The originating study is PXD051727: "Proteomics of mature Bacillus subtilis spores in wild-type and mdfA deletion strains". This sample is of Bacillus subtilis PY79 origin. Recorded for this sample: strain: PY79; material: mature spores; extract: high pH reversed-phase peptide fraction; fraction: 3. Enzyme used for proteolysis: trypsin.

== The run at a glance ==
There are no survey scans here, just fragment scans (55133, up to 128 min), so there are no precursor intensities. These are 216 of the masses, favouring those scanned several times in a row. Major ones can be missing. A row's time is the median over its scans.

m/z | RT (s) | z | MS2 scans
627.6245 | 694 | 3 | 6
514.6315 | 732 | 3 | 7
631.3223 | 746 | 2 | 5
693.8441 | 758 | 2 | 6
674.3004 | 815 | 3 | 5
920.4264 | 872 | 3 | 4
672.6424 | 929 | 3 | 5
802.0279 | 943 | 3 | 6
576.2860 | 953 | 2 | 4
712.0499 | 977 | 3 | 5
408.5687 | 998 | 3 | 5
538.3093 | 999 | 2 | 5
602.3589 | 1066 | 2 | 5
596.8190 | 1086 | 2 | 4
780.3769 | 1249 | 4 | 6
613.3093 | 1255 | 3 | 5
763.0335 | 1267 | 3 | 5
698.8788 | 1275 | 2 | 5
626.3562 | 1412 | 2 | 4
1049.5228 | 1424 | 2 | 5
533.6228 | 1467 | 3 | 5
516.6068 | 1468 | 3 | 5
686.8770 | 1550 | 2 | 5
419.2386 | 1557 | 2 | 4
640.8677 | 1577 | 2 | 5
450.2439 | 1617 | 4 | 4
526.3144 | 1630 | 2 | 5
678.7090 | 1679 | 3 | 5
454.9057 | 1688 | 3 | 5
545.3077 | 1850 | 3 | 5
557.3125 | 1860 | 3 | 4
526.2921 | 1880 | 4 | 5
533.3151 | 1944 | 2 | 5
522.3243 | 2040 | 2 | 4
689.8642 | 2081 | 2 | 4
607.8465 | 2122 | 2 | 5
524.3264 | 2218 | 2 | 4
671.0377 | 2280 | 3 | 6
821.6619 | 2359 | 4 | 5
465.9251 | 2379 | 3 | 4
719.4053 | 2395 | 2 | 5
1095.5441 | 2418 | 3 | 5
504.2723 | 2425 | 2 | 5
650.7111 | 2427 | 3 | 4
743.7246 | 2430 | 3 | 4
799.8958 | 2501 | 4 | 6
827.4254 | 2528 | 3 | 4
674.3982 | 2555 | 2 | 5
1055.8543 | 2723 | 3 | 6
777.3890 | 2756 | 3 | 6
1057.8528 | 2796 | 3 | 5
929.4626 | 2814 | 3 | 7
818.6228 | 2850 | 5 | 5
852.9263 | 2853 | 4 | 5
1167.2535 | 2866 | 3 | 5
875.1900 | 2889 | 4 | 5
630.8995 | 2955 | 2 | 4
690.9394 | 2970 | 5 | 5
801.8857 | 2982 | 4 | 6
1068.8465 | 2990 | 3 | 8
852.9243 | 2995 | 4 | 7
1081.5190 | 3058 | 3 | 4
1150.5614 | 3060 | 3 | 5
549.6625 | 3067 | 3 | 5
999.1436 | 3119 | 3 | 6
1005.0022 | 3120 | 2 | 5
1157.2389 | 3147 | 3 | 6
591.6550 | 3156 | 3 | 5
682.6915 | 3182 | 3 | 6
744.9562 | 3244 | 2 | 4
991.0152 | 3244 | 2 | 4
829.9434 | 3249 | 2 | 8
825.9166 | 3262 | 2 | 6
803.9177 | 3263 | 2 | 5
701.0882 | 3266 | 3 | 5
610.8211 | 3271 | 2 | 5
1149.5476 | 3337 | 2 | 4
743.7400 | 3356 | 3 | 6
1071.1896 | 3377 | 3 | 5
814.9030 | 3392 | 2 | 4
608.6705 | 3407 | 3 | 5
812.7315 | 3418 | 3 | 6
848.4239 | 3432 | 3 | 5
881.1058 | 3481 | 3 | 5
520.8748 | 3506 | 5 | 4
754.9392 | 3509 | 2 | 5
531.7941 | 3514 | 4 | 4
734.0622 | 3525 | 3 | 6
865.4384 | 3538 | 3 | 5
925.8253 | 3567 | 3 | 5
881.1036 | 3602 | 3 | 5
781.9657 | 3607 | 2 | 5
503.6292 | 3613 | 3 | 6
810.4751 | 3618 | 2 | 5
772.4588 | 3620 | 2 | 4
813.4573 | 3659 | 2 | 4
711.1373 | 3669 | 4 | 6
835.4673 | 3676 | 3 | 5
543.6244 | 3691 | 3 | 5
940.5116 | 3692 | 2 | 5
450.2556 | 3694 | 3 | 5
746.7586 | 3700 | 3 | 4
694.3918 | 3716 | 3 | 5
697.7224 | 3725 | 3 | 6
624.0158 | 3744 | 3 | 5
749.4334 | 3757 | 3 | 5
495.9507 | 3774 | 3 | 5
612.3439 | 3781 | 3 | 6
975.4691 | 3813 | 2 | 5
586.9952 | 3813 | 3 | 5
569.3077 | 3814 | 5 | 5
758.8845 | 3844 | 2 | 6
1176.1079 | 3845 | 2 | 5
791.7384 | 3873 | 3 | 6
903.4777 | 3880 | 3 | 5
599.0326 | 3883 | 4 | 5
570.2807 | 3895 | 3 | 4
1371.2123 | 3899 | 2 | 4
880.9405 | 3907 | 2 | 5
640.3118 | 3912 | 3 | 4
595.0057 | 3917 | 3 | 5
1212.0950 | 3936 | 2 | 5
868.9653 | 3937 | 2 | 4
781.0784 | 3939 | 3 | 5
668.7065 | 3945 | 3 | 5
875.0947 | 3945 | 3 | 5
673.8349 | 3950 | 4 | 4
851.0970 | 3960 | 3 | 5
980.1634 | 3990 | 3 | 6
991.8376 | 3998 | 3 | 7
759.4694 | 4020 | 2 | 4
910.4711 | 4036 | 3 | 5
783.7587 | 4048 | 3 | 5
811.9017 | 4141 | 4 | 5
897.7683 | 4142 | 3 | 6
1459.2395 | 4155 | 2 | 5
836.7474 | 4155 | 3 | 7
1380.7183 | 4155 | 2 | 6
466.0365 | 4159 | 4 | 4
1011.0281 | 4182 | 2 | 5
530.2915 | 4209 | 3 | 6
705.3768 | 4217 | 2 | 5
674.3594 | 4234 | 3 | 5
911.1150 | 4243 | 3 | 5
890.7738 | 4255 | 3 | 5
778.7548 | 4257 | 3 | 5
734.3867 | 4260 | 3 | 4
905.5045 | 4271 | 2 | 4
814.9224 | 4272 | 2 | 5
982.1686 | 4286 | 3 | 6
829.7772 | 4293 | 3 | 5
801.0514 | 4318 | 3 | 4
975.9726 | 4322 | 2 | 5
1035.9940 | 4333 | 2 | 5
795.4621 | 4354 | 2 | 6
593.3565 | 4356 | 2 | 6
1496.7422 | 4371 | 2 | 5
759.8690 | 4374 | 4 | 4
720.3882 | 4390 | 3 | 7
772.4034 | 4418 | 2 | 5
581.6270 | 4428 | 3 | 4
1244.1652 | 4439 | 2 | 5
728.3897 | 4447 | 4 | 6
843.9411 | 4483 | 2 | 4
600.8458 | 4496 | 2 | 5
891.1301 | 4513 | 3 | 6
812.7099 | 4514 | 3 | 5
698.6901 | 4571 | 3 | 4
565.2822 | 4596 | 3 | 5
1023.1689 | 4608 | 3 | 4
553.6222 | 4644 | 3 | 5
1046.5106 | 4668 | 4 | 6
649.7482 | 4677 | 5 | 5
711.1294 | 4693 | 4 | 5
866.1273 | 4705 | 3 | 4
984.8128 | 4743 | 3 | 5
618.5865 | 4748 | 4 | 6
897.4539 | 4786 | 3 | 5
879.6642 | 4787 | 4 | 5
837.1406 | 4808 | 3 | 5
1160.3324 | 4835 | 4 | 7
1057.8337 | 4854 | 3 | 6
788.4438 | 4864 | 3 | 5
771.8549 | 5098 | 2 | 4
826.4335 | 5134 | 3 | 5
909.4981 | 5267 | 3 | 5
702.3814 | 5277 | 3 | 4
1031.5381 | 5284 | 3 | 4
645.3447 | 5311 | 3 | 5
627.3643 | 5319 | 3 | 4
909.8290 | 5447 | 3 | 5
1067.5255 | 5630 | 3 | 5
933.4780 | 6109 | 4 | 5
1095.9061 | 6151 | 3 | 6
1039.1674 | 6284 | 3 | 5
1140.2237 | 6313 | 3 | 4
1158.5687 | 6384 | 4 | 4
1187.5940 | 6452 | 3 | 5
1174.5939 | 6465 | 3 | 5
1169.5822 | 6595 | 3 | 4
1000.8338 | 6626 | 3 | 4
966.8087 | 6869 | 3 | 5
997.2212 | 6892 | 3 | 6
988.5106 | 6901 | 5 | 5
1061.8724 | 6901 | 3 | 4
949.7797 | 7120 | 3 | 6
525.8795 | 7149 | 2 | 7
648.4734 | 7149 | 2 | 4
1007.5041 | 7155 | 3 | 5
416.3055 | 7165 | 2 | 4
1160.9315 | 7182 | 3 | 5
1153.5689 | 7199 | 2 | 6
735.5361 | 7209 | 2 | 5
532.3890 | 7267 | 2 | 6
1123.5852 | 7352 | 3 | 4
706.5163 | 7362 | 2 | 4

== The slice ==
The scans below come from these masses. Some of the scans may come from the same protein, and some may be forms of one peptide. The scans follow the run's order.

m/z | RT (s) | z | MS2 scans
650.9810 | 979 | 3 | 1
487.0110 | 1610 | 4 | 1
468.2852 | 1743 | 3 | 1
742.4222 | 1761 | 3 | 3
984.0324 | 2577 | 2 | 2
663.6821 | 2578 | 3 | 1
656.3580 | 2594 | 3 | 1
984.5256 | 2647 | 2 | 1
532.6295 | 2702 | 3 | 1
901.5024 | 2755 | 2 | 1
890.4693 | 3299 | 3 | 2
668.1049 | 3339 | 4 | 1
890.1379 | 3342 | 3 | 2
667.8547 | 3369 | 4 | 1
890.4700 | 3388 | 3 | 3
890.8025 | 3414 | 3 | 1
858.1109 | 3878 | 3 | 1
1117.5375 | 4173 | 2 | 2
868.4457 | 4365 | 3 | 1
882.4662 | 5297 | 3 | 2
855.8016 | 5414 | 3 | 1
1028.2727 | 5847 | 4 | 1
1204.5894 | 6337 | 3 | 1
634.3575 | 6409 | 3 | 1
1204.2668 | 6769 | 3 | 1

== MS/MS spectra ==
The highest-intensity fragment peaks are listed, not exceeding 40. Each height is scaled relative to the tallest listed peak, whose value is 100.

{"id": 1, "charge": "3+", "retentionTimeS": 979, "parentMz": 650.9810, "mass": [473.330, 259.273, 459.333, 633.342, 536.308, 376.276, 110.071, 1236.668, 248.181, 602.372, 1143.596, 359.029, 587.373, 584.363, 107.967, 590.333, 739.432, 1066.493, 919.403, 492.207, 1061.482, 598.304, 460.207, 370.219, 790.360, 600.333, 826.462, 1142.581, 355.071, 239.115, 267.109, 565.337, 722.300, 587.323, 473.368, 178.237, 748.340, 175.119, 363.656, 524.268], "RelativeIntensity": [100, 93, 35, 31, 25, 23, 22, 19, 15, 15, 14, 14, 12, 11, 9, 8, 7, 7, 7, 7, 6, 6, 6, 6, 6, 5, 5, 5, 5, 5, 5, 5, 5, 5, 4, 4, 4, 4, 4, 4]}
Fragment ions:
  110.07 immonium H
  370.22 y4++
  376.28 y1+
  473.33 y2+
  584.36 y3-H2O+
  602.37 y3+
  739.43 y4+
  790.36 b5-CH4SO+
  826.46 y5+
  919.40 b6-CH4SO+
  1061.48 b8-CH4SO+
Peptide candidates:
#1 [TMT6plex]-M[Oxidation]M[Oxidation]SDQEAASHEPK[TMT6plex] (90%)

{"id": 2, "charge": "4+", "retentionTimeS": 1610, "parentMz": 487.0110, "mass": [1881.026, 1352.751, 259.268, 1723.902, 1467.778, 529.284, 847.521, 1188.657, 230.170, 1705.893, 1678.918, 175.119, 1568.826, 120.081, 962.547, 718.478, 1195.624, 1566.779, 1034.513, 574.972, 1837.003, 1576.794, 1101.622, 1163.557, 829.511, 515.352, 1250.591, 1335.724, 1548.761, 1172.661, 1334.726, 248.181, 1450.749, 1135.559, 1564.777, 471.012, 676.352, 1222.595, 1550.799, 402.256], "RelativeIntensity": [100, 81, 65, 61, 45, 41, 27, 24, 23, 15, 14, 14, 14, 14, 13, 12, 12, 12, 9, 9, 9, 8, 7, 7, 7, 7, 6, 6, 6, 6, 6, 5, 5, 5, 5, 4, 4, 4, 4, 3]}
Fragment ions:
  120.08 immonium F
  175.12 y1+
  230.17 intact tag
  471.01 parent-CH4SO++++
  515.35 y2-NH3+
  529.28 b3-CH4SO+
  676.35 b4-CH4SO+
  718.48 y4+
  829.51 y5-H2O+
  847.52 y5+
  962.55 y6+
  1034.51 b7-CH4SO+
  1101.62 y7-NH3+
  1163.56 b8-CH4SO+
  1188.66 y8-NH3+
  1250.59 b9-CH4SO+
  1335.72 y9-NH3+
  1352.75 y9+
  1450.75 y10-NH3+
  1467.78 y10+
  1568.83 y11+
Peptide candidates:
#1 [TMT6plex]-M[Oxidation]TDFSRDESVK[TMT6plex]R (99%)

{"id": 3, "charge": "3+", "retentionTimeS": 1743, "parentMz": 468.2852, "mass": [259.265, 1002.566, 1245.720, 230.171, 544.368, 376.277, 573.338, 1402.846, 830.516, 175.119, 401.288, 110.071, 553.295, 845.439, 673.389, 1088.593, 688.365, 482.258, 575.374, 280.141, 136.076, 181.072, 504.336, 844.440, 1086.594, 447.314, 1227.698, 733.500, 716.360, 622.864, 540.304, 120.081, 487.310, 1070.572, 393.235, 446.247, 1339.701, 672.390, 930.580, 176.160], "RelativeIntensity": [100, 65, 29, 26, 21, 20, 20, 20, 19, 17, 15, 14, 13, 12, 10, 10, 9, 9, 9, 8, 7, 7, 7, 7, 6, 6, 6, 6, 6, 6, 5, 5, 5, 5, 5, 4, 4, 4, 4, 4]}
Fragment ions:
  175.12 y1+
  230.17 intact tag
  401.29 y3+
  573.34 y5+
  688.37 y6+
  830.52 b4+
  1002.57 b6+
  1402.85 parent+
Peptide candidates:
#1 [TMT6plex]-GAK[TMT6plex]DGDIIR (99%)

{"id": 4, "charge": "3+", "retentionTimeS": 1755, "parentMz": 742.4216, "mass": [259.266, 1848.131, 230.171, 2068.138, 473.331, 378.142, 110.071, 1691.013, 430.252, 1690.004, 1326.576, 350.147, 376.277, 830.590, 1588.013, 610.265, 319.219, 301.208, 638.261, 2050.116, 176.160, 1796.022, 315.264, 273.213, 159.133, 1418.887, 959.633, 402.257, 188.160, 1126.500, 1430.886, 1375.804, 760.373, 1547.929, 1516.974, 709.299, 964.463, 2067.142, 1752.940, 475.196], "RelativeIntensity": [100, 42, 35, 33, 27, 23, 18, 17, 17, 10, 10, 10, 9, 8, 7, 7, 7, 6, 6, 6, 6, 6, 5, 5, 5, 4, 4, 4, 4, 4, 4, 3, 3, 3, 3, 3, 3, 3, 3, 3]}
Fragment ions:
  230.17 intact tag
  273.21 a1+
  301.21 b1+
  376.28 y1+
  760.37 b5+
  1691.01 y12+
Peptide candidates:
#1 [TMT6plex]-AM[Oxidation]SPQFSTLPFQRIK[TMT6plex] (45%)

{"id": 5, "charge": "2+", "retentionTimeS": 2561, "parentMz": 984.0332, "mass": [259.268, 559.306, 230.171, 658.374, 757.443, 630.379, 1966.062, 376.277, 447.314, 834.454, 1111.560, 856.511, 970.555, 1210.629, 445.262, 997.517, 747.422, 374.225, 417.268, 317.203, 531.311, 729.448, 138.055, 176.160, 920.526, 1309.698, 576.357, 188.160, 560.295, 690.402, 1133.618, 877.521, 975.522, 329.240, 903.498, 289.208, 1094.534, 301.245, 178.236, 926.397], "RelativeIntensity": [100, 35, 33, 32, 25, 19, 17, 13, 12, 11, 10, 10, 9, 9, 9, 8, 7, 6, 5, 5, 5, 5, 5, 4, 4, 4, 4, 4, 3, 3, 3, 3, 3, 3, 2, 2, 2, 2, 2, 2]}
Fragment ions:
  230.17 intact tag
  289.21 a1+
  317.20 b1+
  374.23 b2+
  376.28 y1+
  417.27 a3+
  445.26 b3+
  447.31 y2+
  531.31 a4+
  559.31 b4+
  576.36 y3+
  630.38 a5+
  658.37 b5+
  690.40 y4+
  729.45 a6+
  747.42 y5+
  757.44 b6+
  834.45 y6+
  856.51 b7+
  970.56 b8+
  975.52 parent-NH3++
  997.52 y7+
  1094.53 y8-NH3+
  1111.56 y8+
  1133.62 b9+
  1210.63 y9+
  1309.70 y10+
Peptide candidates:
#1 [TMT6plex]-SGANVVVNYSGNEAK[TMT6plex] (99%)

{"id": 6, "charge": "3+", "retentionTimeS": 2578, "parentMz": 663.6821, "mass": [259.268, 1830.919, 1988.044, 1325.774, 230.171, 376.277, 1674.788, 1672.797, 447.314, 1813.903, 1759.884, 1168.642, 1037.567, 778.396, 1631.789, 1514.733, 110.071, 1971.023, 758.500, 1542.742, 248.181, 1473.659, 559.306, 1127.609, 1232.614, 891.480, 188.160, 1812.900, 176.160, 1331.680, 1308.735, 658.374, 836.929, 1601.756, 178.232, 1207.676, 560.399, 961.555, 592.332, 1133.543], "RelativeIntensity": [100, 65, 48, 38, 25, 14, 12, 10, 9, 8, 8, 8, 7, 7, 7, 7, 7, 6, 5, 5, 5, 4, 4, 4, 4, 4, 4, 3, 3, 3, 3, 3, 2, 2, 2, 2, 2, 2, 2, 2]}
Fragment ions:
  230.17 intact tag
  376.28 y1+
  447.31 y2+
  559.31 b4+
  658.37 b5+
  836.93 y14++
  1133.54 y8+
  1232.61 y9+
  1331.68 y10+
  1542.74 b13+
Peptide candidates:
#1 [TMT6plex]-SGANVVVNYSGNEAK[TMT6plex] plus a sodium ion in place of a proton (+21.982 Da), site not determined (40%)

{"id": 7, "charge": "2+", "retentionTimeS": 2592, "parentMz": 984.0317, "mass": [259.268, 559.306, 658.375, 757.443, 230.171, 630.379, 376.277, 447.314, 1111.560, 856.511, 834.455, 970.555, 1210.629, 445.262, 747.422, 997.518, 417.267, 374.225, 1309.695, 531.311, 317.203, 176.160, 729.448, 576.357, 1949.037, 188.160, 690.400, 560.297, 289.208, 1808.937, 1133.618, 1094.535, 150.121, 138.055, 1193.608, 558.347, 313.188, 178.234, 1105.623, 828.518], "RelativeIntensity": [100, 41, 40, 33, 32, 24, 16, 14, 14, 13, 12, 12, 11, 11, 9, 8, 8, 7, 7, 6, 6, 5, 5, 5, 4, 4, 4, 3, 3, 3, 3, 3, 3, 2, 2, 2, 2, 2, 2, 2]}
Same precursor as scan 5. The peaks in common include that scan's y3+, y4+, y5+, y6+, y7+, y8+, y9+ and y10+.
Fragment ions:
  230.17 intact tag
  289.21 a1+
  313.19 int. NVV
  317.20 b1+
  374.23 b2+
  376.28 y1+
  417.27 a3+
  445.26 b3+
  447.31 y2+
  531.31 a4+
  558.35 y3-H2O+
  559.31 b4+
  576.36 y3+
  630.38 a5+
  658.38 b5+
  690.40 y4+
  729.45 a6+
  747.42 y5+
  757.44 b6+
  828.52 a7+
  834.46 y6+
  856.51 b7+
  970.56 b8+
  997.52 y7+
  1094.54 y8-NH3+
  1105.62 a9+
  1111.56 y8+
  1133.62 b9+
  1193.61 y9-NH3+
  1210.63 y9+
  1309.70 y10+
Peptide candidates:
#1 [TMT6plex]-SGANVVVNYSGNEAK[TMT6plex] (99%)

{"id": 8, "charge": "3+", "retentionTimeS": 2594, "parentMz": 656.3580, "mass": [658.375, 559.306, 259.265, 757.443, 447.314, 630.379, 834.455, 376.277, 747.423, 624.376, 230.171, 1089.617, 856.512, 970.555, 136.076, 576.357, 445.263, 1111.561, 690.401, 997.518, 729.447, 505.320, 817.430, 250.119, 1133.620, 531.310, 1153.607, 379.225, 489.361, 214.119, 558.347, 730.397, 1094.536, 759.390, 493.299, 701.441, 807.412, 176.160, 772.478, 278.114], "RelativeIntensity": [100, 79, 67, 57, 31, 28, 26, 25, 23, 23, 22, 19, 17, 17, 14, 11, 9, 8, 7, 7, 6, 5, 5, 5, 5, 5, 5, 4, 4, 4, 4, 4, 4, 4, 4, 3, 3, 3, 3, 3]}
Same neutral mass as scan 5, at another charge. Shared peaks include that scan's y1+, y2+, y3+, y4+, y5+, y6+, y7+ and y8+.
Fragment ions:
  136.08 immonium Y
  214.12 int. NV
  230.17 intact tag
  250.12 int. NY-CO
  278.11 int. NY
  376.28 y1+
  445.26 b3+
  447.31 y2+
  531.31 a4+
  558.35 y3-H2O+
  559.31 b4+
  576.36 y3+
  630.38 a5+
  658.38 b5+
  690.40 y4+
  729.45 a6+
  730.40 y5-NH3+
  747.42 y5+
  757.44 b6+
  817.43 y6-NH3+
  834.46 y6+
  856.51 b7+
  970.56 b8+
  997.52 y7+
  1094.54 y8-NH3+
  1111.56 y8+
  1133.62 b9+
Peptide candidates:
#1 [TMT6plex]-SGANVVVNYSGNEAK[TMT6plex] (99%)

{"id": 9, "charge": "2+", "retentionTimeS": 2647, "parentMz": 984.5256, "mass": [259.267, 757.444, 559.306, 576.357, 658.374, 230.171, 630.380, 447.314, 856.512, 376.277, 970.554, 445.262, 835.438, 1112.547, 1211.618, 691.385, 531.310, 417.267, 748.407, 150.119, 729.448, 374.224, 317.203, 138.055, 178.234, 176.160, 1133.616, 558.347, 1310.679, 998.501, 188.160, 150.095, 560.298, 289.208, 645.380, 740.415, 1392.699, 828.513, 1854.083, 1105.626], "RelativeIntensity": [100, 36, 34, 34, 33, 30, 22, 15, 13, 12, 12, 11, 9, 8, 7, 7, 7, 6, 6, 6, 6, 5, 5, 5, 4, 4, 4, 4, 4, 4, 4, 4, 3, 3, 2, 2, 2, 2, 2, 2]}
Compared with scan 8, this peptide measures about 0.98 Da heavier. Shared peaks include scan 8's b5+, b6+, b7+, b8+, b9+, y1+, y2+ and y3+. Moved by the same mass: scan 8's y4+ to 691.39, y5+ to 748.41, y6+ to 835.44, y7+ to 998.50, y8+ to 1112.55.
Fragment ions:
  230.17 intact tag
  289.21 a1+
  317.20 b1+
  374.22 b2+
  376.28 y1+
  417.27 a3+
  445.26 b3+
  447.31 y2+
  531.31 a4+
  558.35 y3-H2O+
  559.31 b4+
  576.36 y3+
  630.38 a5+
  658.37 b5+
  691.39 y4+
  729.45 a6+
  740.42 b6-NH3+
  748.41 y5+
  757.44 b6+
  828.51 a7+
  835.44 y6+
  856.51 b7+
  970.55 b8+
  998.50 y7+
  1105.63 a9+
  1112.55 y8+
  1133.62 b9+
  1211.62 y9+
  1310.68 y10+
  1392.70 b12+
Peptide candidates:
#1 [TMT6plex]-SGANVVVNYSGN[Deamidated]EAK[TMT6plex] (99%)

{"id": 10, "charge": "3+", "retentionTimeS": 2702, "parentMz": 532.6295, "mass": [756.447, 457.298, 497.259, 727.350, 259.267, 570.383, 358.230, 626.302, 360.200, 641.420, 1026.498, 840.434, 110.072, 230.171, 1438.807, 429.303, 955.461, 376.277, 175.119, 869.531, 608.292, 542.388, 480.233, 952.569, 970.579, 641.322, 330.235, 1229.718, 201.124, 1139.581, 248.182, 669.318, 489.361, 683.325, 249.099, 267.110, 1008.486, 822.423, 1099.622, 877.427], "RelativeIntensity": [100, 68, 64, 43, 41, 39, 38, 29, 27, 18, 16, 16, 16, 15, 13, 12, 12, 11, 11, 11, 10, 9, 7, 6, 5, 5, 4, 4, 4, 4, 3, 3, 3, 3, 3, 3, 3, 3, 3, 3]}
Fragment ions:
  110.07 immonium H
  175.12 y1+
  230.17 intact tag
  249.10 int. EH-H2O
  267.11 int. EH
  330.24 a1+
  358.23 b1+
  360.20 y3+
  429.30 a2+
  457.30 b2+
  480.23 y4-NH3+
  497.26 y4+
  542.39 a3+
  570.38 b3+
  608.29 y5-H2O+
  626.30 y5+
  641.42 b4+
  727.35 y6+
  756.45 b5+
  822.42 y7-H2O+
  840.43 y7+
  869.53 b6+
  952.57 b7-H2O+
  955.46 y8+
  970.58 b7+
  1008.49 y9-H2O+
  1026.50 y9+
  1099.62 b8+
  1139.58 y10+
Peptide candidates:
#1 [TMT6plex]-QVIADLTEHGQR (99%)

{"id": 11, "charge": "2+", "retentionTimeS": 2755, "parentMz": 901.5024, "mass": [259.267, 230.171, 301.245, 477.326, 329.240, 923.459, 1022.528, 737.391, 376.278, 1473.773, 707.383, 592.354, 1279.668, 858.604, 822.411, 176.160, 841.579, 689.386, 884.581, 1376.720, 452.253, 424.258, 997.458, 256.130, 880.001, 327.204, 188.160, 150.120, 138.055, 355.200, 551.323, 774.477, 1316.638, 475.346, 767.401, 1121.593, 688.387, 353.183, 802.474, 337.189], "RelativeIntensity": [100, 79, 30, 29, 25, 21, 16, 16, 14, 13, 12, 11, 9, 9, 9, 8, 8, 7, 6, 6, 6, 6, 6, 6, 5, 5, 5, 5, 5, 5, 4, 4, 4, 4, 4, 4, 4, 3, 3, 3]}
Fragment ions:
  230.17 intact tag
  256.13 int. PGT
  301.25 a1+
  329.24 b1+
  353.18 int. PPGT
  355.20 int. PGTV
  376.28 y1+
  452.25 int. PPGTV
  477.33 y2+
  551.32 int. PPGTVV
  592.35 y3+
  707.38 y4+
  737.39 y12++
  822.41 y5+
  923.46 y6+
  1022.53 y7+
  1121.59 y8+
  1279.67 y10+
  1376.72 y11+
  1473.77 y12+
Peptide candidates:
#1 [TMT6plex]-VPPGTVVTDDDTK[TMT6plex] (99%)

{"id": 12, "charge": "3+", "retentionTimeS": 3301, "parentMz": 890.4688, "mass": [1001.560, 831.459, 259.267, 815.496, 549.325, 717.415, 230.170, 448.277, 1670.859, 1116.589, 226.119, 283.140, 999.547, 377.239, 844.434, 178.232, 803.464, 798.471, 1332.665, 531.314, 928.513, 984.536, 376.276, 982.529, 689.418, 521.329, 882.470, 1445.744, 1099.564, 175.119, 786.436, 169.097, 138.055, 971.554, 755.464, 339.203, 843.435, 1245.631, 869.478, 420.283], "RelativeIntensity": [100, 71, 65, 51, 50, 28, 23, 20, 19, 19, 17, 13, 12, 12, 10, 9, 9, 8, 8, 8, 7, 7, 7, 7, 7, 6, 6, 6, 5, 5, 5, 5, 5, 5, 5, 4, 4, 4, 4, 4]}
Fragment ions:
  169.10 int. PA
  175.12 y1+
  226.12 int. PQ
  230.17 intact tag
  283.14 int. PAN
  339.20 int. PQL
  377.24 b1+
  420.28 a2+
  448.28 b2+
  521.33 a3+
  531.31 b3-H2O+
  549.33 b3+
  689.42 a5+
  717.42 b5+
  798.47 y5-NH3+
  803.46 a6+
  815.50 y5+
  831.46 b6+
  928.51 b7+
  971.55 a8+
  982.53 b8-NH3+
  984.54 y7-NH3+
  999.55 b8+
  1001.56 y7+
  1099.56 y8-NH3+
  1116.59 y8+
  1245.63 y9+
  1332.67 y10+
  1445.74 y11+
  1670.86 y13+
Peptide candidates:
#1 [TMT6plex]-FATPANPAPQLSEN[Deamidated]GEPGK[TMT6plex]ER (99%)

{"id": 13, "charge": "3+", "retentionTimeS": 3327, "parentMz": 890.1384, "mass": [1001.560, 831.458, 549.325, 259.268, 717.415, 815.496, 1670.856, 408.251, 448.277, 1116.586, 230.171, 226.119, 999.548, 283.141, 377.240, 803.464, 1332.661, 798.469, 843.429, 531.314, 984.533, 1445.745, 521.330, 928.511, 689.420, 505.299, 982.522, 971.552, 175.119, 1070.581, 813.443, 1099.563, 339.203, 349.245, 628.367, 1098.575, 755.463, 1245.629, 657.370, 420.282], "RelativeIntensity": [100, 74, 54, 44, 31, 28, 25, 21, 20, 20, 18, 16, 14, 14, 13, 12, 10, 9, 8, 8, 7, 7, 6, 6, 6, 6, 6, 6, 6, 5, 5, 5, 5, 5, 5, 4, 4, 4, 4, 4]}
Compared with scan 12, this peptide measures about 0.99 Da lighter. The peaks in common include that scan's b3+, b5+, b6+, b7+, b8+, y1+, y5+ and y7+.
Fragment ions:
  175.12 y1+
  226.12 int. PQ
  230.17 intact tag
  283.14 int. PAN
  339.20 int. PQL
  349.25 a1+
  377.24 b1+
  408.25 y5++
  420.28 a2+
  448.28 b2+
  521.33 a3+
  531.31 b3-H2O+
  549.33 b3+
  628.37 b4-H2O+
  689.42 a5+
  717.42 b5+
  798.47 y5-NH3+
  803.46 a6+
  813.44 b6-H2O+
  815.50 y5+
  831.46 b6+
  928.51 b7+
  971.55 a8+
  982.52 b8-NH3+
  984.53 y7-NH3+
  999.55 b8+
  1001.56 y7+
  1098.58 y8-NH3+
Peptide candidates:
#1 [TMT6plex]-FATPANPAPQLSENGEPGK[TMT6plex]ER (99%)

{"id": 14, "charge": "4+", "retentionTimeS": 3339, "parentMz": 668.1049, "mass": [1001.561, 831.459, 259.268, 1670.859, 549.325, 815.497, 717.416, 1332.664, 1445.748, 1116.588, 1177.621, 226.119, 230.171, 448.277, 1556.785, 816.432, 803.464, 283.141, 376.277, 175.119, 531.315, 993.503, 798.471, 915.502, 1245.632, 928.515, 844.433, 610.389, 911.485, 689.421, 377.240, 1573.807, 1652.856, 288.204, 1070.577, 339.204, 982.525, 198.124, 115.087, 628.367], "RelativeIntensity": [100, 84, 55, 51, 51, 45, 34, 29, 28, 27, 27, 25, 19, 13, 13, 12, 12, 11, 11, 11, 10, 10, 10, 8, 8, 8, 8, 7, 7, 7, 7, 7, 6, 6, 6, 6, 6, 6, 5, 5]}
The same neutral mass as scan 12, at another charge. Recurring here: that scan's y1+, y5+, y7+, y8+, y9+, y10+, y11+ and y13+.
Fragment ions:
  175.12 y1+
  198.12 int. PQ-CO
  226.12 int. PQ
  230.17 intact tag
  283.14 int. PAN
  339.20 int. PQL
  377.24 b1+
  448.28 b2+
  531.32 b3-H2O+
  549.33 b3+
  628.37 b4-H2O+
  689.42 a5+
  717.42 b5+
  798.47 y5-NH3+
  803.46 a6+
  815.50 y5+
  831.46 b6+
  911.49 b7-NH3+
  928.52 b7+
  982.53 b8-NH3+
  1001.56 y7+
  1116.59 y8+
  1245.63 y9+
  1332.66 y10+
  1445.75 y11+
  1556.79 y12-NH3+
  1573.81 y12+
  1652.86 y13-H2O+
  1670.86 y13+
Peptide candidates:
#1 [TMT6plex]-FATPANPAPQLSEN[Deamidated]GEPGK[TMT6plex]ER (99%)

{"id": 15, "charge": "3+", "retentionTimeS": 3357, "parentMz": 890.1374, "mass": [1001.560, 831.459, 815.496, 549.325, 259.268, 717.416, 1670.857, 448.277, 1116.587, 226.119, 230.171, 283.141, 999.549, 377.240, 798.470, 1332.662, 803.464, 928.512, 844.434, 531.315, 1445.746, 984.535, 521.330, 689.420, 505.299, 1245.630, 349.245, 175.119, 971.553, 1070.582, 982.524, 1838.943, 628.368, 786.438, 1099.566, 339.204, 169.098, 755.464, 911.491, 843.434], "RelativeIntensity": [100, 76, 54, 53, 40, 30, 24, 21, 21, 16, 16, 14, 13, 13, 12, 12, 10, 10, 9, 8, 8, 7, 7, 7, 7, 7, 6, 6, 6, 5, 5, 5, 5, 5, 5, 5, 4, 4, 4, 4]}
Same precursor as scan 13. Recurring here: that scan's b3+, b5+, b6+, b7+, b8+, y1+, y5+ and y7+.
Fragment ions:
  169.10 int. PA
  175.12 y1+
  226.12 int. PQ
  230.17 intact tag
  283.14 int. PAN
  339.20 int. PQL
  349.25 a1+
  377.24 b1+
  448.28 b2+
  521.33 a3+
  531.32 b3-H2O+
  549.33 b3+
  628.37 b4-H2O+
  689.42 a5+
  717.42 b5+
  798.47 y5-NH3+
  803.46 a6+
  815.50 y5+
  831.46 b6+
  911.49 b7-NH3+
  928.51 b7+
  971.55 a8+
  982.52 b8-NH3+
  984.54 y7-NH3+
  999.55 b8+
  1001.56 y7+
Peptide candidates:
#1 [TMT6plex]-FATPANPAPQLSENGEPGK[TMT6plex]ER (99%)

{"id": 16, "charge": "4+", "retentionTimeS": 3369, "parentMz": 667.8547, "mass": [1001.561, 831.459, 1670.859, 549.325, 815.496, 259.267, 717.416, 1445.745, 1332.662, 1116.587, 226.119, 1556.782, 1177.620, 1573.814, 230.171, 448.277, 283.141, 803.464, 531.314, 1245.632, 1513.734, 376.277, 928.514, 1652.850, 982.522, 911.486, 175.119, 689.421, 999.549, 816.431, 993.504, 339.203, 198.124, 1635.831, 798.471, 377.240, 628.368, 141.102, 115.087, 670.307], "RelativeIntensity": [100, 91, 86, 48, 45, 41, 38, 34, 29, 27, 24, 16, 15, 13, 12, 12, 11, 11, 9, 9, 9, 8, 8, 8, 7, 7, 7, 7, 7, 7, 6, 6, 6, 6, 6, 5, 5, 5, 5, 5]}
Same neutral mass as scan 15, in a different charge state and at about the same time. Shared peaks include scan 15's b3+, b5+, b6+, b7+, b8+, y1+, y5+ and y7+.
Fragment ions:
  175.12 y1+
  198.12 int. PQ-CO
  226.12 int. PQ
  230.17 intact tag
  283.14 int. PAN
  339.20 int. PQL
  377.24 b1+
  448.28 b2+
  531.31 b3-H2O+
  549.33 b3+
  628.37 b4-H2O+
  689.42 a5+
  717.42 b5+
  798.47 y5-NH3+
  803.46 a6+
  815.50 y5+
  831.46 b6+
  911.49 b7-NH3+
  928.51 b7+
  982.52 b8-NH3+
  999.55 b8+
  1001.56 y7+
  1652.85 y13-NH3+
Peptide candidates:
#1 [TMT6plex]-FATPANPAPQLSENGEPGK[TMT6plex]ER (99%)

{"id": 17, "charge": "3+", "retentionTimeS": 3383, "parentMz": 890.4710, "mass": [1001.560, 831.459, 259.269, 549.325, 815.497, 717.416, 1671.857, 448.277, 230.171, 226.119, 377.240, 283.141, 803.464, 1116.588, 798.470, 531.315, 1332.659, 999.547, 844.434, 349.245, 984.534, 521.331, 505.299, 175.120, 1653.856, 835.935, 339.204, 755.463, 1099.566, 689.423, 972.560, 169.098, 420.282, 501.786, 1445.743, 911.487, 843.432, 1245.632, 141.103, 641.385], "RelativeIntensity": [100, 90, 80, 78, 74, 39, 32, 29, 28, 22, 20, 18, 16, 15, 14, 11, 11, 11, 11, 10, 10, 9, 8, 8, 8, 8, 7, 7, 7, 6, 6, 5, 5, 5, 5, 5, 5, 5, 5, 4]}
Same neutral mass as scan 14, at another charge. Shared peaks include that scan's b6+, y1+, y5+, y7+, y8+, y9+, y10+ and y11+.
Fragment ions:
  141.10 int. PA-CO
  169.10 int. PA
  175.12 y1+
  226.12 int. PQ
  230.17 intact tag
  283.14 int. PAN
  339.20 int. PQL
  349.25 a1+
  377.24 b1+
  420.28 a2+
  448.28 b2+
  521.33 a3+
  531.32 b3-H2O+
  549.33 b3+
  641.39 int. EPGK[TMT6plex]
  689.42 a5+
  717.42 b5+
  798.47 y5-NH3+
  803.46 a6+
  815.50 y5+
  831.46 b6+
  835.94 y13++
  911.49 b7-NH3+
  984.53 y7-NH3+
  999.55 b8+
  1001.56 y7+
  1099.57 y8-NH3+
  1116.59 y8+
  1245.63 y9+
  1332.66 y10+
  1445.74 y11+
Peptide candidates:
#1 [TMT6plex]-FATPANPAPQLSEN[Deamidated]GEPGK[TMT6plex]ER (99%)

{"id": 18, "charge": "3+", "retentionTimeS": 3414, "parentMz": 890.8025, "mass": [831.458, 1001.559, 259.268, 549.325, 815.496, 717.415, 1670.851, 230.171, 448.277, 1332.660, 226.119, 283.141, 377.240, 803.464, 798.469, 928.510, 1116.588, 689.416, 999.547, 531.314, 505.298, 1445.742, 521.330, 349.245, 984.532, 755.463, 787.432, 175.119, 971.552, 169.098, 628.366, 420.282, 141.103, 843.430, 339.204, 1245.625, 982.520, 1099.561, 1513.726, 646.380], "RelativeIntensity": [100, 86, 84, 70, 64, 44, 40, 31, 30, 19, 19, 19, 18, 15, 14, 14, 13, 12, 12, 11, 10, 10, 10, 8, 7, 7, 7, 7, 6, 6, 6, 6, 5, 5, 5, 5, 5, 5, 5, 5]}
Fragment ions:
  141.10 int. PA-CO
  169.10 int. PA
  175.12 y1+
  226.12 int. PQ
  230.17 intact tag
  283.14 int. PAN
  339.20 int. PQL
  349.25 a1+
  377.24 b1+
  420.28 a2+
  448.28 b2+
  521.33 a3+
  531.31 b3-H2O+
  549.33 b3+
  628.37 b4-H2O+
  646.38 b4+
  689.42 a5+
  717.42 b5+
  798.47 y5-NH3+
  803.46 a6+
  815.50 y5+
  831.46 b6+
  928.51 b7+
  971.55 a8+
  982.52 b8-NH3+
  984.53 y7-NH3+
  999.55 b8+
  1001.56 y7+
  1099.56 y8-NH3+
  1116.59 y8+
  1245.63 y9+
  1332.66 y10+
  1445.74 y11+
  1670.85 y13+
Peptide candidates:
#1 [TMT6plex]-FATPANPAPQLSEN[Deamidated]GEPGK[TMT6plex]ER via the M+1 peak (90%)

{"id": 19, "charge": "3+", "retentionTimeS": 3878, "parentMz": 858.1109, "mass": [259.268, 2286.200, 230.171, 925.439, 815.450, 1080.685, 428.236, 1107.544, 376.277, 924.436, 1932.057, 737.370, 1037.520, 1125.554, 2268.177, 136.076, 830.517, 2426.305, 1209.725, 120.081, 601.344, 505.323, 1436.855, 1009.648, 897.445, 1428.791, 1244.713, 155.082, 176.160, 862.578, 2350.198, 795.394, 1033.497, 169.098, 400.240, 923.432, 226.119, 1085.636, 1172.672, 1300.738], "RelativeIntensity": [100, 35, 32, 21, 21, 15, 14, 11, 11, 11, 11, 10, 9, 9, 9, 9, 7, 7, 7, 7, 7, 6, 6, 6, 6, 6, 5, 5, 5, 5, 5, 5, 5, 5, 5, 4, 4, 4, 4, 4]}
Fragment ions:
  120.08 immonium F
  230.17 intact tag
  376.28 y1+
  428.24 b2-CH4SO+
  505.32 y2+
  862.58 y3+
  1009.65 y4+
  1080.69 y5+
  1209.73 y6+
  1436.86 y8+
Peptide candidates:
#1 [TMT6plex]-M[Oxidation]DM[Oxidation]PEAAENLEAFK[TMT6plex]EK[TMT6plex] (90%)

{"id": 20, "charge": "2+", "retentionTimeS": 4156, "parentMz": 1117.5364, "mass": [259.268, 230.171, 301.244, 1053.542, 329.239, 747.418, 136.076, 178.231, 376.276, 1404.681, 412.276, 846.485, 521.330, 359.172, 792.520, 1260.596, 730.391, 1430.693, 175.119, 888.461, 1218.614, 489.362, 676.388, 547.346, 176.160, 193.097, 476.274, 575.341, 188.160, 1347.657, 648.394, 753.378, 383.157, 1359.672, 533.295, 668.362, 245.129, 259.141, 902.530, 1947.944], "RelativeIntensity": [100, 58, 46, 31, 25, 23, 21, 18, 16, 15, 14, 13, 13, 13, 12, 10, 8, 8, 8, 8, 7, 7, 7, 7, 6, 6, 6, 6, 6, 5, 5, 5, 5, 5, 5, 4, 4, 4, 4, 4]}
Fragment ions:
  136.08 immonium Y
  175.12 y1+
  230.17 intact tag
  259.14 y2-NH3+
  301.24 a1+
  329.24 b1+
  359.17 int. PFN
  412.28 b2-CH4SO+
  476.27 b2+
  575.34 b3-CH4SO+
  676.39 b4-CH4SO+
  730.39 y6-NH3+
  747.42 y6+
  846.49 y7+
  1218.61 y10+
  1347.66 y11+
  1430.69 y12-CH4SO+
Peptide candidates:
#1 [TMT6plex]-VM[Oxidation]YTM[Oxidation]ENEEVPFNITR (90%)

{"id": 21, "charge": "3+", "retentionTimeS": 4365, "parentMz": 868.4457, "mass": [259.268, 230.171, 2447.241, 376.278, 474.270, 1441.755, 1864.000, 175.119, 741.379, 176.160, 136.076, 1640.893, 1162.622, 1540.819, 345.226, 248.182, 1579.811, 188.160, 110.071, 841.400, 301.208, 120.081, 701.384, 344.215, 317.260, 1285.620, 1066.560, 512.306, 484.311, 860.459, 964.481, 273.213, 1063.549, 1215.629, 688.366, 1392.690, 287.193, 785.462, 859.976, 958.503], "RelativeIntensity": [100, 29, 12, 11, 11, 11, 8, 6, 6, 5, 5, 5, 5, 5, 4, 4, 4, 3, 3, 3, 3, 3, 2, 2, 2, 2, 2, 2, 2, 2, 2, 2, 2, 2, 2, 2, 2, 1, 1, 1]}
Fragment ions:
  120.08 immonium F
  175.12 y1+
  230.17 intact tag
  287.19 b1+
  344.22 b2+
  345.23 y3+
  474.27 y4+
  484.31 a4+
  512.31 b4+
  688.37 y6+
  741.38 b7+
  958.50 b17++
  964.48 y8+
  1063.55 y9+
  1162.62 y10+
  1441.76 b13+
  1540.82 b14+
Peptide candidates:
#1 [TMT6plex]-GGPAGGDGGK[TMT6plex]GGDVVFEVDEGLR (90%)

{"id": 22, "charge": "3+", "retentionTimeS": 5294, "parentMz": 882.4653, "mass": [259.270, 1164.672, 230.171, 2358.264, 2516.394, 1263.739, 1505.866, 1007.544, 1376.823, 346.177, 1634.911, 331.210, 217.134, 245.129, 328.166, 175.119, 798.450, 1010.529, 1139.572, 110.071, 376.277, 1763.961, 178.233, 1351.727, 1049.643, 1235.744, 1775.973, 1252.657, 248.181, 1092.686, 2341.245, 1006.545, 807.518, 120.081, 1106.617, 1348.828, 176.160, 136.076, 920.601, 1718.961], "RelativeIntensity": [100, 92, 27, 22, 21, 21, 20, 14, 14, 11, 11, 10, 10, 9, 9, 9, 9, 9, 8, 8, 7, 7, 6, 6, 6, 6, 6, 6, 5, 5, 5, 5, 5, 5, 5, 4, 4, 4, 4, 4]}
Fragment ions: -
Peptide candidates: not identified
Some peaks fit a peptide that may have been co-isolated: [TMT6plex]-GYK[TMT6plex]LEDVLEEM[Oxidation]GM[Oxidation]VVEGVR, 3+, precursor 881.80. Ions: y1+ 175.12, y3+ 331.21, b3+ 807.52, b4+ 920.60, b5+ 1049.64, b6+ 1164.67, b7+ 1263.74, b8+ 1376.82, b9+ 1505.87, b10+ 1634.91

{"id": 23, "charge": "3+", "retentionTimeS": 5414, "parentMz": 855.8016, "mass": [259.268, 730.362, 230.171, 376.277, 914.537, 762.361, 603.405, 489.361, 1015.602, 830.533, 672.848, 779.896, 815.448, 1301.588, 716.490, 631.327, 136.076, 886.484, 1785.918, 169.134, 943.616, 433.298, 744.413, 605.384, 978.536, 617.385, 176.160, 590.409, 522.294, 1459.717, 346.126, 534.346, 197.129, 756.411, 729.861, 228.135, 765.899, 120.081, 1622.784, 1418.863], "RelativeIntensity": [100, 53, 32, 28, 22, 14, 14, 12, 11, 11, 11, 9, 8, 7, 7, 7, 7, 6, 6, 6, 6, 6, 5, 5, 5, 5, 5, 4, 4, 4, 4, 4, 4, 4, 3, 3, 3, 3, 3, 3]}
Fragment ions:
  230.17 intact tag
  376.28 y1+
  489.36 y2+
  603.41 y3+
  716.49 y4+
  762.36 b8++
  830.53 y5+
  914.54 b4-CH4SO+
  943.62 y6+
  978.54 b4+
  1459.72 b8-CH4SO+
  1622.78 b9+
  1785.92 b11-CH4SO+
Peptide candidates:
#1 [TMT6plex]-M[Oxidation]K[TMT6plex]EDEWDDVININLK[TMT6plex] (99%)

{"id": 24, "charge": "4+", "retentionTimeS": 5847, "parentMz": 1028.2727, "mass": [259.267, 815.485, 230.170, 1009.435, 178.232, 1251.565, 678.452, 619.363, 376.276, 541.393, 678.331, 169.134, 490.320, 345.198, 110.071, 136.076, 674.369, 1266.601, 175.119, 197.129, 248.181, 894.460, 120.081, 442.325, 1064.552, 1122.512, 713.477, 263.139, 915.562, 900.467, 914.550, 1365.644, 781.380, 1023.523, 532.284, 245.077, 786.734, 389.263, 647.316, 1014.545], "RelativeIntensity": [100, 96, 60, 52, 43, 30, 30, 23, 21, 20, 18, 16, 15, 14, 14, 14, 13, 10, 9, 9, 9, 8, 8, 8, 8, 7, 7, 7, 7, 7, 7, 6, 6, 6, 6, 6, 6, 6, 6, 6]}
Fragment ions:
  110.07 immonium H
  136.08 immonium Y
  175.12 y1+
  230.17 intact tag
  389.26 b5++
  442.33 b2+
  541.39 b3+
  678.45 b4+
  781.38 y6+
  894.46 y7+
  1023.52 y8+
Peptide candidates:
#1 [TMT6plex]-VIVHVIDMSGLEGRDPYEDYLTINQELSEYNLR (90%)

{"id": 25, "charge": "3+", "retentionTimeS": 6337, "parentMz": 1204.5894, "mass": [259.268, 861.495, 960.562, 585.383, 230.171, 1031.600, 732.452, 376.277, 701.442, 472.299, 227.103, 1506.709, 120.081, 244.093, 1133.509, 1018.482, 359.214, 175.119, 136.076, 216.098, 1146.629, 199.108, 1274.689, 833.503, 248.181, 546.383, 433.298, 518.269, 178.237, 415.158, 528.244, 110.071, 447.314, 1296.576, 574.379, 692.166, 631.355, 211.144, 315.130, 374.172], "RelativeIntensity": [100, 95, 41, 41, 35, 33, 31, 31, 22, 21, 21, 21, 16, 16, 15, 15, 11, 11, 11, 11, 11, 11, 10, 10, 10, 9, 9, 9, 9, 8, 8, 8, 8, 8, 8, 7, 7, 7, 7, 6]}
Fragment ions:
  120.08 immonium F
  136.08 immonium Y
  175.12 y1+
  199.11 int. TP
  211.14 int. PL
  216.10 int. N[Deamidated]Q-CO
  227.10 int. PE
  230.17 intact tag
  244.09 int. N[Deamidated]Q
  315.13 int. AN[Deamidated]Q
  359.21 b1+
  374.17 int. PEF
  472.30 b2+
  518.27 y4+
  585.38 b3+
  631.36 y5+
  732.45 b4+
  833.50 a5+
  861.50 b5+
  960.56 b6+
  1018.48 y8+
  1031.60 b7+
  1133.51 y9+
  1146.63 b8+
  1274.69 b9+
  1296.58 y10+
  1506.71 y12+
Peptide candidates:
#1 [TMT6plex]-ELLFEVAN[Deamidated]QLEN[Deamidated]TPEFPLYDEEELTQNR (55%)
#2 [TMT6plex]-ELLFEVAN[Deamidated]QLENTPEFPLYDEEELTQNR via the M+1 peak (45%)

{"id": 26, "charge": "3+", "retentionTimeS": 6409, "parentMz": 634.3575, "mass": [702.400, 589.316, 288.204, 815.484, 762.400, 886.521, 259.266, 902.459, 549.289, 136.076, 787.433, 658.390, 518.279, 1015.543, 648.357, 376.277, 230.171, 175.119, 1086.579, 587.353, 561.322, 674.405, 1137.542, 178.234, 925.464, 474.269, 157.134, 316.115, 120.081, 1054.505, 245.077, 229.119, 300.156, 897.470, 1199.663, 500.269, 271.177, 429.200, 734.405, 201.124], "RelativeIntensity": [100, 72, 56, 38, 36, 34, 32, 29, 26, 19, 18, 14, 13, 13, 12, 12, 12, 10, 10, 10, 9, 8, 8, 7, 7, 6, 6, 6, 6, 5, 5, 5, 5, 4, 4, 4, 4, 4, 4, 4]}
Fragment ions:
  175.12 y1+
  201.12 int. ID-CO
  229.12 int. ID
  230.17 intact tag
  245.08 int. DE
  271.18 y2-NH3+
  288.20 y2+
  300.16 int. AID
  316.12 int. DEA
  429.20 int. AIDE
  474.27 y4+
  500.27 b3-H2O+
  518.28 b3+
  561.32 a4+
  587.35 y5+
  589.32 b4+
  658.39 y6+
  674.41 a5+
  702.40 b5+
  787.43 y7+
  815.48 b6+
  886.52 b7+
  902.46 y8+
  1015.54 y9+
  1086.58 y10+
  1199.66 y11+
Peptide candidates:
#1 [TMT6plex]-SNSAILAIDEALADIR (99%)

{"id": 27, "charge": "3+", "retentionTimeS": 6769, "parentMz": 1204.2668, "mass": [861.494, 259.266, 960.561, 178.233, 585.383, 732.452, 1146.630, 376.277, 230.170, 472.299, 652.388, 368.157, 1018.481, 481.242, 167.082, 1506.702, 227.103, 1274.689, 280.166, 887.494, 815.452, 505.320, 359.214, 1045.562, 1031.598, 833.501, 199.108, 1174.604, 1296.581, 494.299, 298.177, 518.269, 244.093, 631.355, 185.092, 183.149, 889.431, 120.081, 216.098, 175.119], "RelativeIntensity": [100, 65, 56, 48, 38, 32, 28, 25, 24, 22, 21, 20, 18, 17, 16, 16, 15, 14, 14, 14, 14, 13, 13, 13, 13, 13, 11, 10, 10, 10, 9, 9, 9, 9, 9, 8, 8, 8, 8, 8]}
Fragment ions:
  120.08 immonium F
  175.12 y1+
  199.11 int. TP
  216.10 int. NT
  227.10 int. PE
  230.17 intact tag
  244.09 int. N[Deamidated]Q
  359.21 b1+
  472.30 b2+
  518.27 y4+
  585.38 b3+
  631.36 y5+
  732.45 b4+
  833.50 a5+
  861.49 b5+
  960.56 b6+
  1018.48 y8+
  1031.60 b7+
  1146.63 b8+
  1274.69 b9+
  1296.58 y10+
  1506.70 y12+
Peptide candidates:
#1 [TMT6plex]-ELLFEVAN[Deamidated]QLENTPEFPLYDEEELTQNR (85%)

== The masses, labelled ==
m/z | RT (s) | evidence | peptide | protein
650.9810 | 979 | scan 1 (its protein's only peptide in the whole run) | [TMT6plex]-M[Oxidation]M[Oxidation]SDQEAASHEPK[TMT6plex] | panD (rests on one peptide)
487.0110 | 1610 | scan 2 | [TMT6plex]-M[Oxidation]TDFSRDESVK[TMT6plex]R | obg
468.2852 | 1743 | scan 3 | [TMT6plex]-GAK[TMT6plex]DGDIIR | obg
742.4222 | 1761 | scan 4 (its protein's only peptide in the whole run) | [TMT6plex]-AM[Oxidation]SPQFSTLPFQRIK[TMT6plex] (only a guess) | ycgS, if the peptide is right (rests on one peptide)
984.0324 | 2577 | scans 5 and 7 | [TMT6plex]-SGANVVVNYSGNEAK[TMT6plex] | fabG
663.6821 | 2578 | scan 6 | [TMT6plex]-SGANVVVNYSGNEAK[TMT6plex] with a sodium ion in place of a proton (+21.982 Da); the site is not settled (only a guess) | fabG, if the peptide is right
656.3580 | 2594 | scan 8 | [TMT6plex]-SGANVVVNYSGNEAK[TMT6plex] | fabG
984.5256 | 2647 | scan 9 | [TMT6plex]-SGANVVVNYSGN[Deamidated]EAK[TMT6plex] | fabG
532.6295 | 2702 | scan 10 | [TMT6plex]-QVIADLTEHGQR | obg
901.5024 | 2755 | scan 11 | [TMT6plex]-VPPGTVVTDDDTK[TMT6plex] | obg
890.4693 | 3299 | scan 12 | [TMT6plex]-FATPANPAPQLSEN[Deamidated]GEPGK[TMT6plex]ER | obg
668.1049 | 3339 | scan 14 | [TMT6plex]-FATPANPAPQLSEN[Deamidated]GEPGK[TMT6plex]ER | obg
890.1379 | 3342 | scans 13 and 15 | [TMT6plex]-FATPANPAPQLSENGEPGK[TMT6plex]ER | obg
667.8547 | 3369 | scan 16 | [TMT6plex]-FATPANPAPQLSENGEPGK[TMT6plex]ER | obg
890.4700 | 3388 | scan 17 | [TMT6plex]-FATPANPAPQLSEN[Deamidated]GEPGK[TMT6plex]ER | obg
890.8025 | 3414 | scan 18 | [TMT6plex]-FATPANPAPQLSEN[Deamidated]GEPGK[TMT6plex]ER via the M+1 peak | obg
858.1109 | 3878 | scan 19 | [TMT6plex]-M[Oxidation]DM[Oxidation]PEAAENLEAFK[TMT6plex]EK[TMT6plex] | obg
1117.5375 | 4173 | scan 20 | [TMT6plex]-VM[Oxidation]YTM[Oxidation]ENEEVPFNITR | obg
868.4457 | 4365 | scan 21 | [TMT6plex]-GGPAGGDGGK[TMT6plex]GGDVVFEVDEGLR | obg
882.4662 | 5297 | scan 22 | unknown | -
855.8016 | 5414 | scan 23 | [TMT6plex]-M[Oxidation]K[TMT6plex]EDEWDDVININLK[TMT6plex] | fabG
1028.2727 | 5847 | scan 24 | [TMT6plex]-VIVHVIDMSGLEGRDPYEDYLTINQELSEYNLR | a variant or close relative of obg
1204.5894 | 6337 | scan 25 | [TMT6plex]-ELLFEVAN[Deamidated]QLEN[Deamidated]TPEFPLYDEEELTQNR (uncertain) | obg
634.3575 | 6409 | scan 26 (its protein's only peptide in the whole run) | [TMT6plex]-SNSAILAIDEALADIR | rarA (rests on one peptide)
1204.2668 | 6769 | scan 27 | [TMT6plex]-ELLFEVAN[Deamidated]QLENTPEFPLYDEEELTQNR | obg

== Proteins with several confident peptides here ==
- Scans 2, 3, 10, 11, 12, 13, 14, 15, 16, 17, 18, 19, 20, 21, 24, 25 and 27: 10 peptides of GTPase Obg (obg, P20964) or of its close relatives.
- Scans 5, 7, 8, 9 and 23: 2 peptides of 3-oxoacyl-[acyl-carrier-protein] reductase FabG (fabG, P51831). These scans cover residues 27-41 and 101-115 of its 246 residues. Scan 6 may belong here too.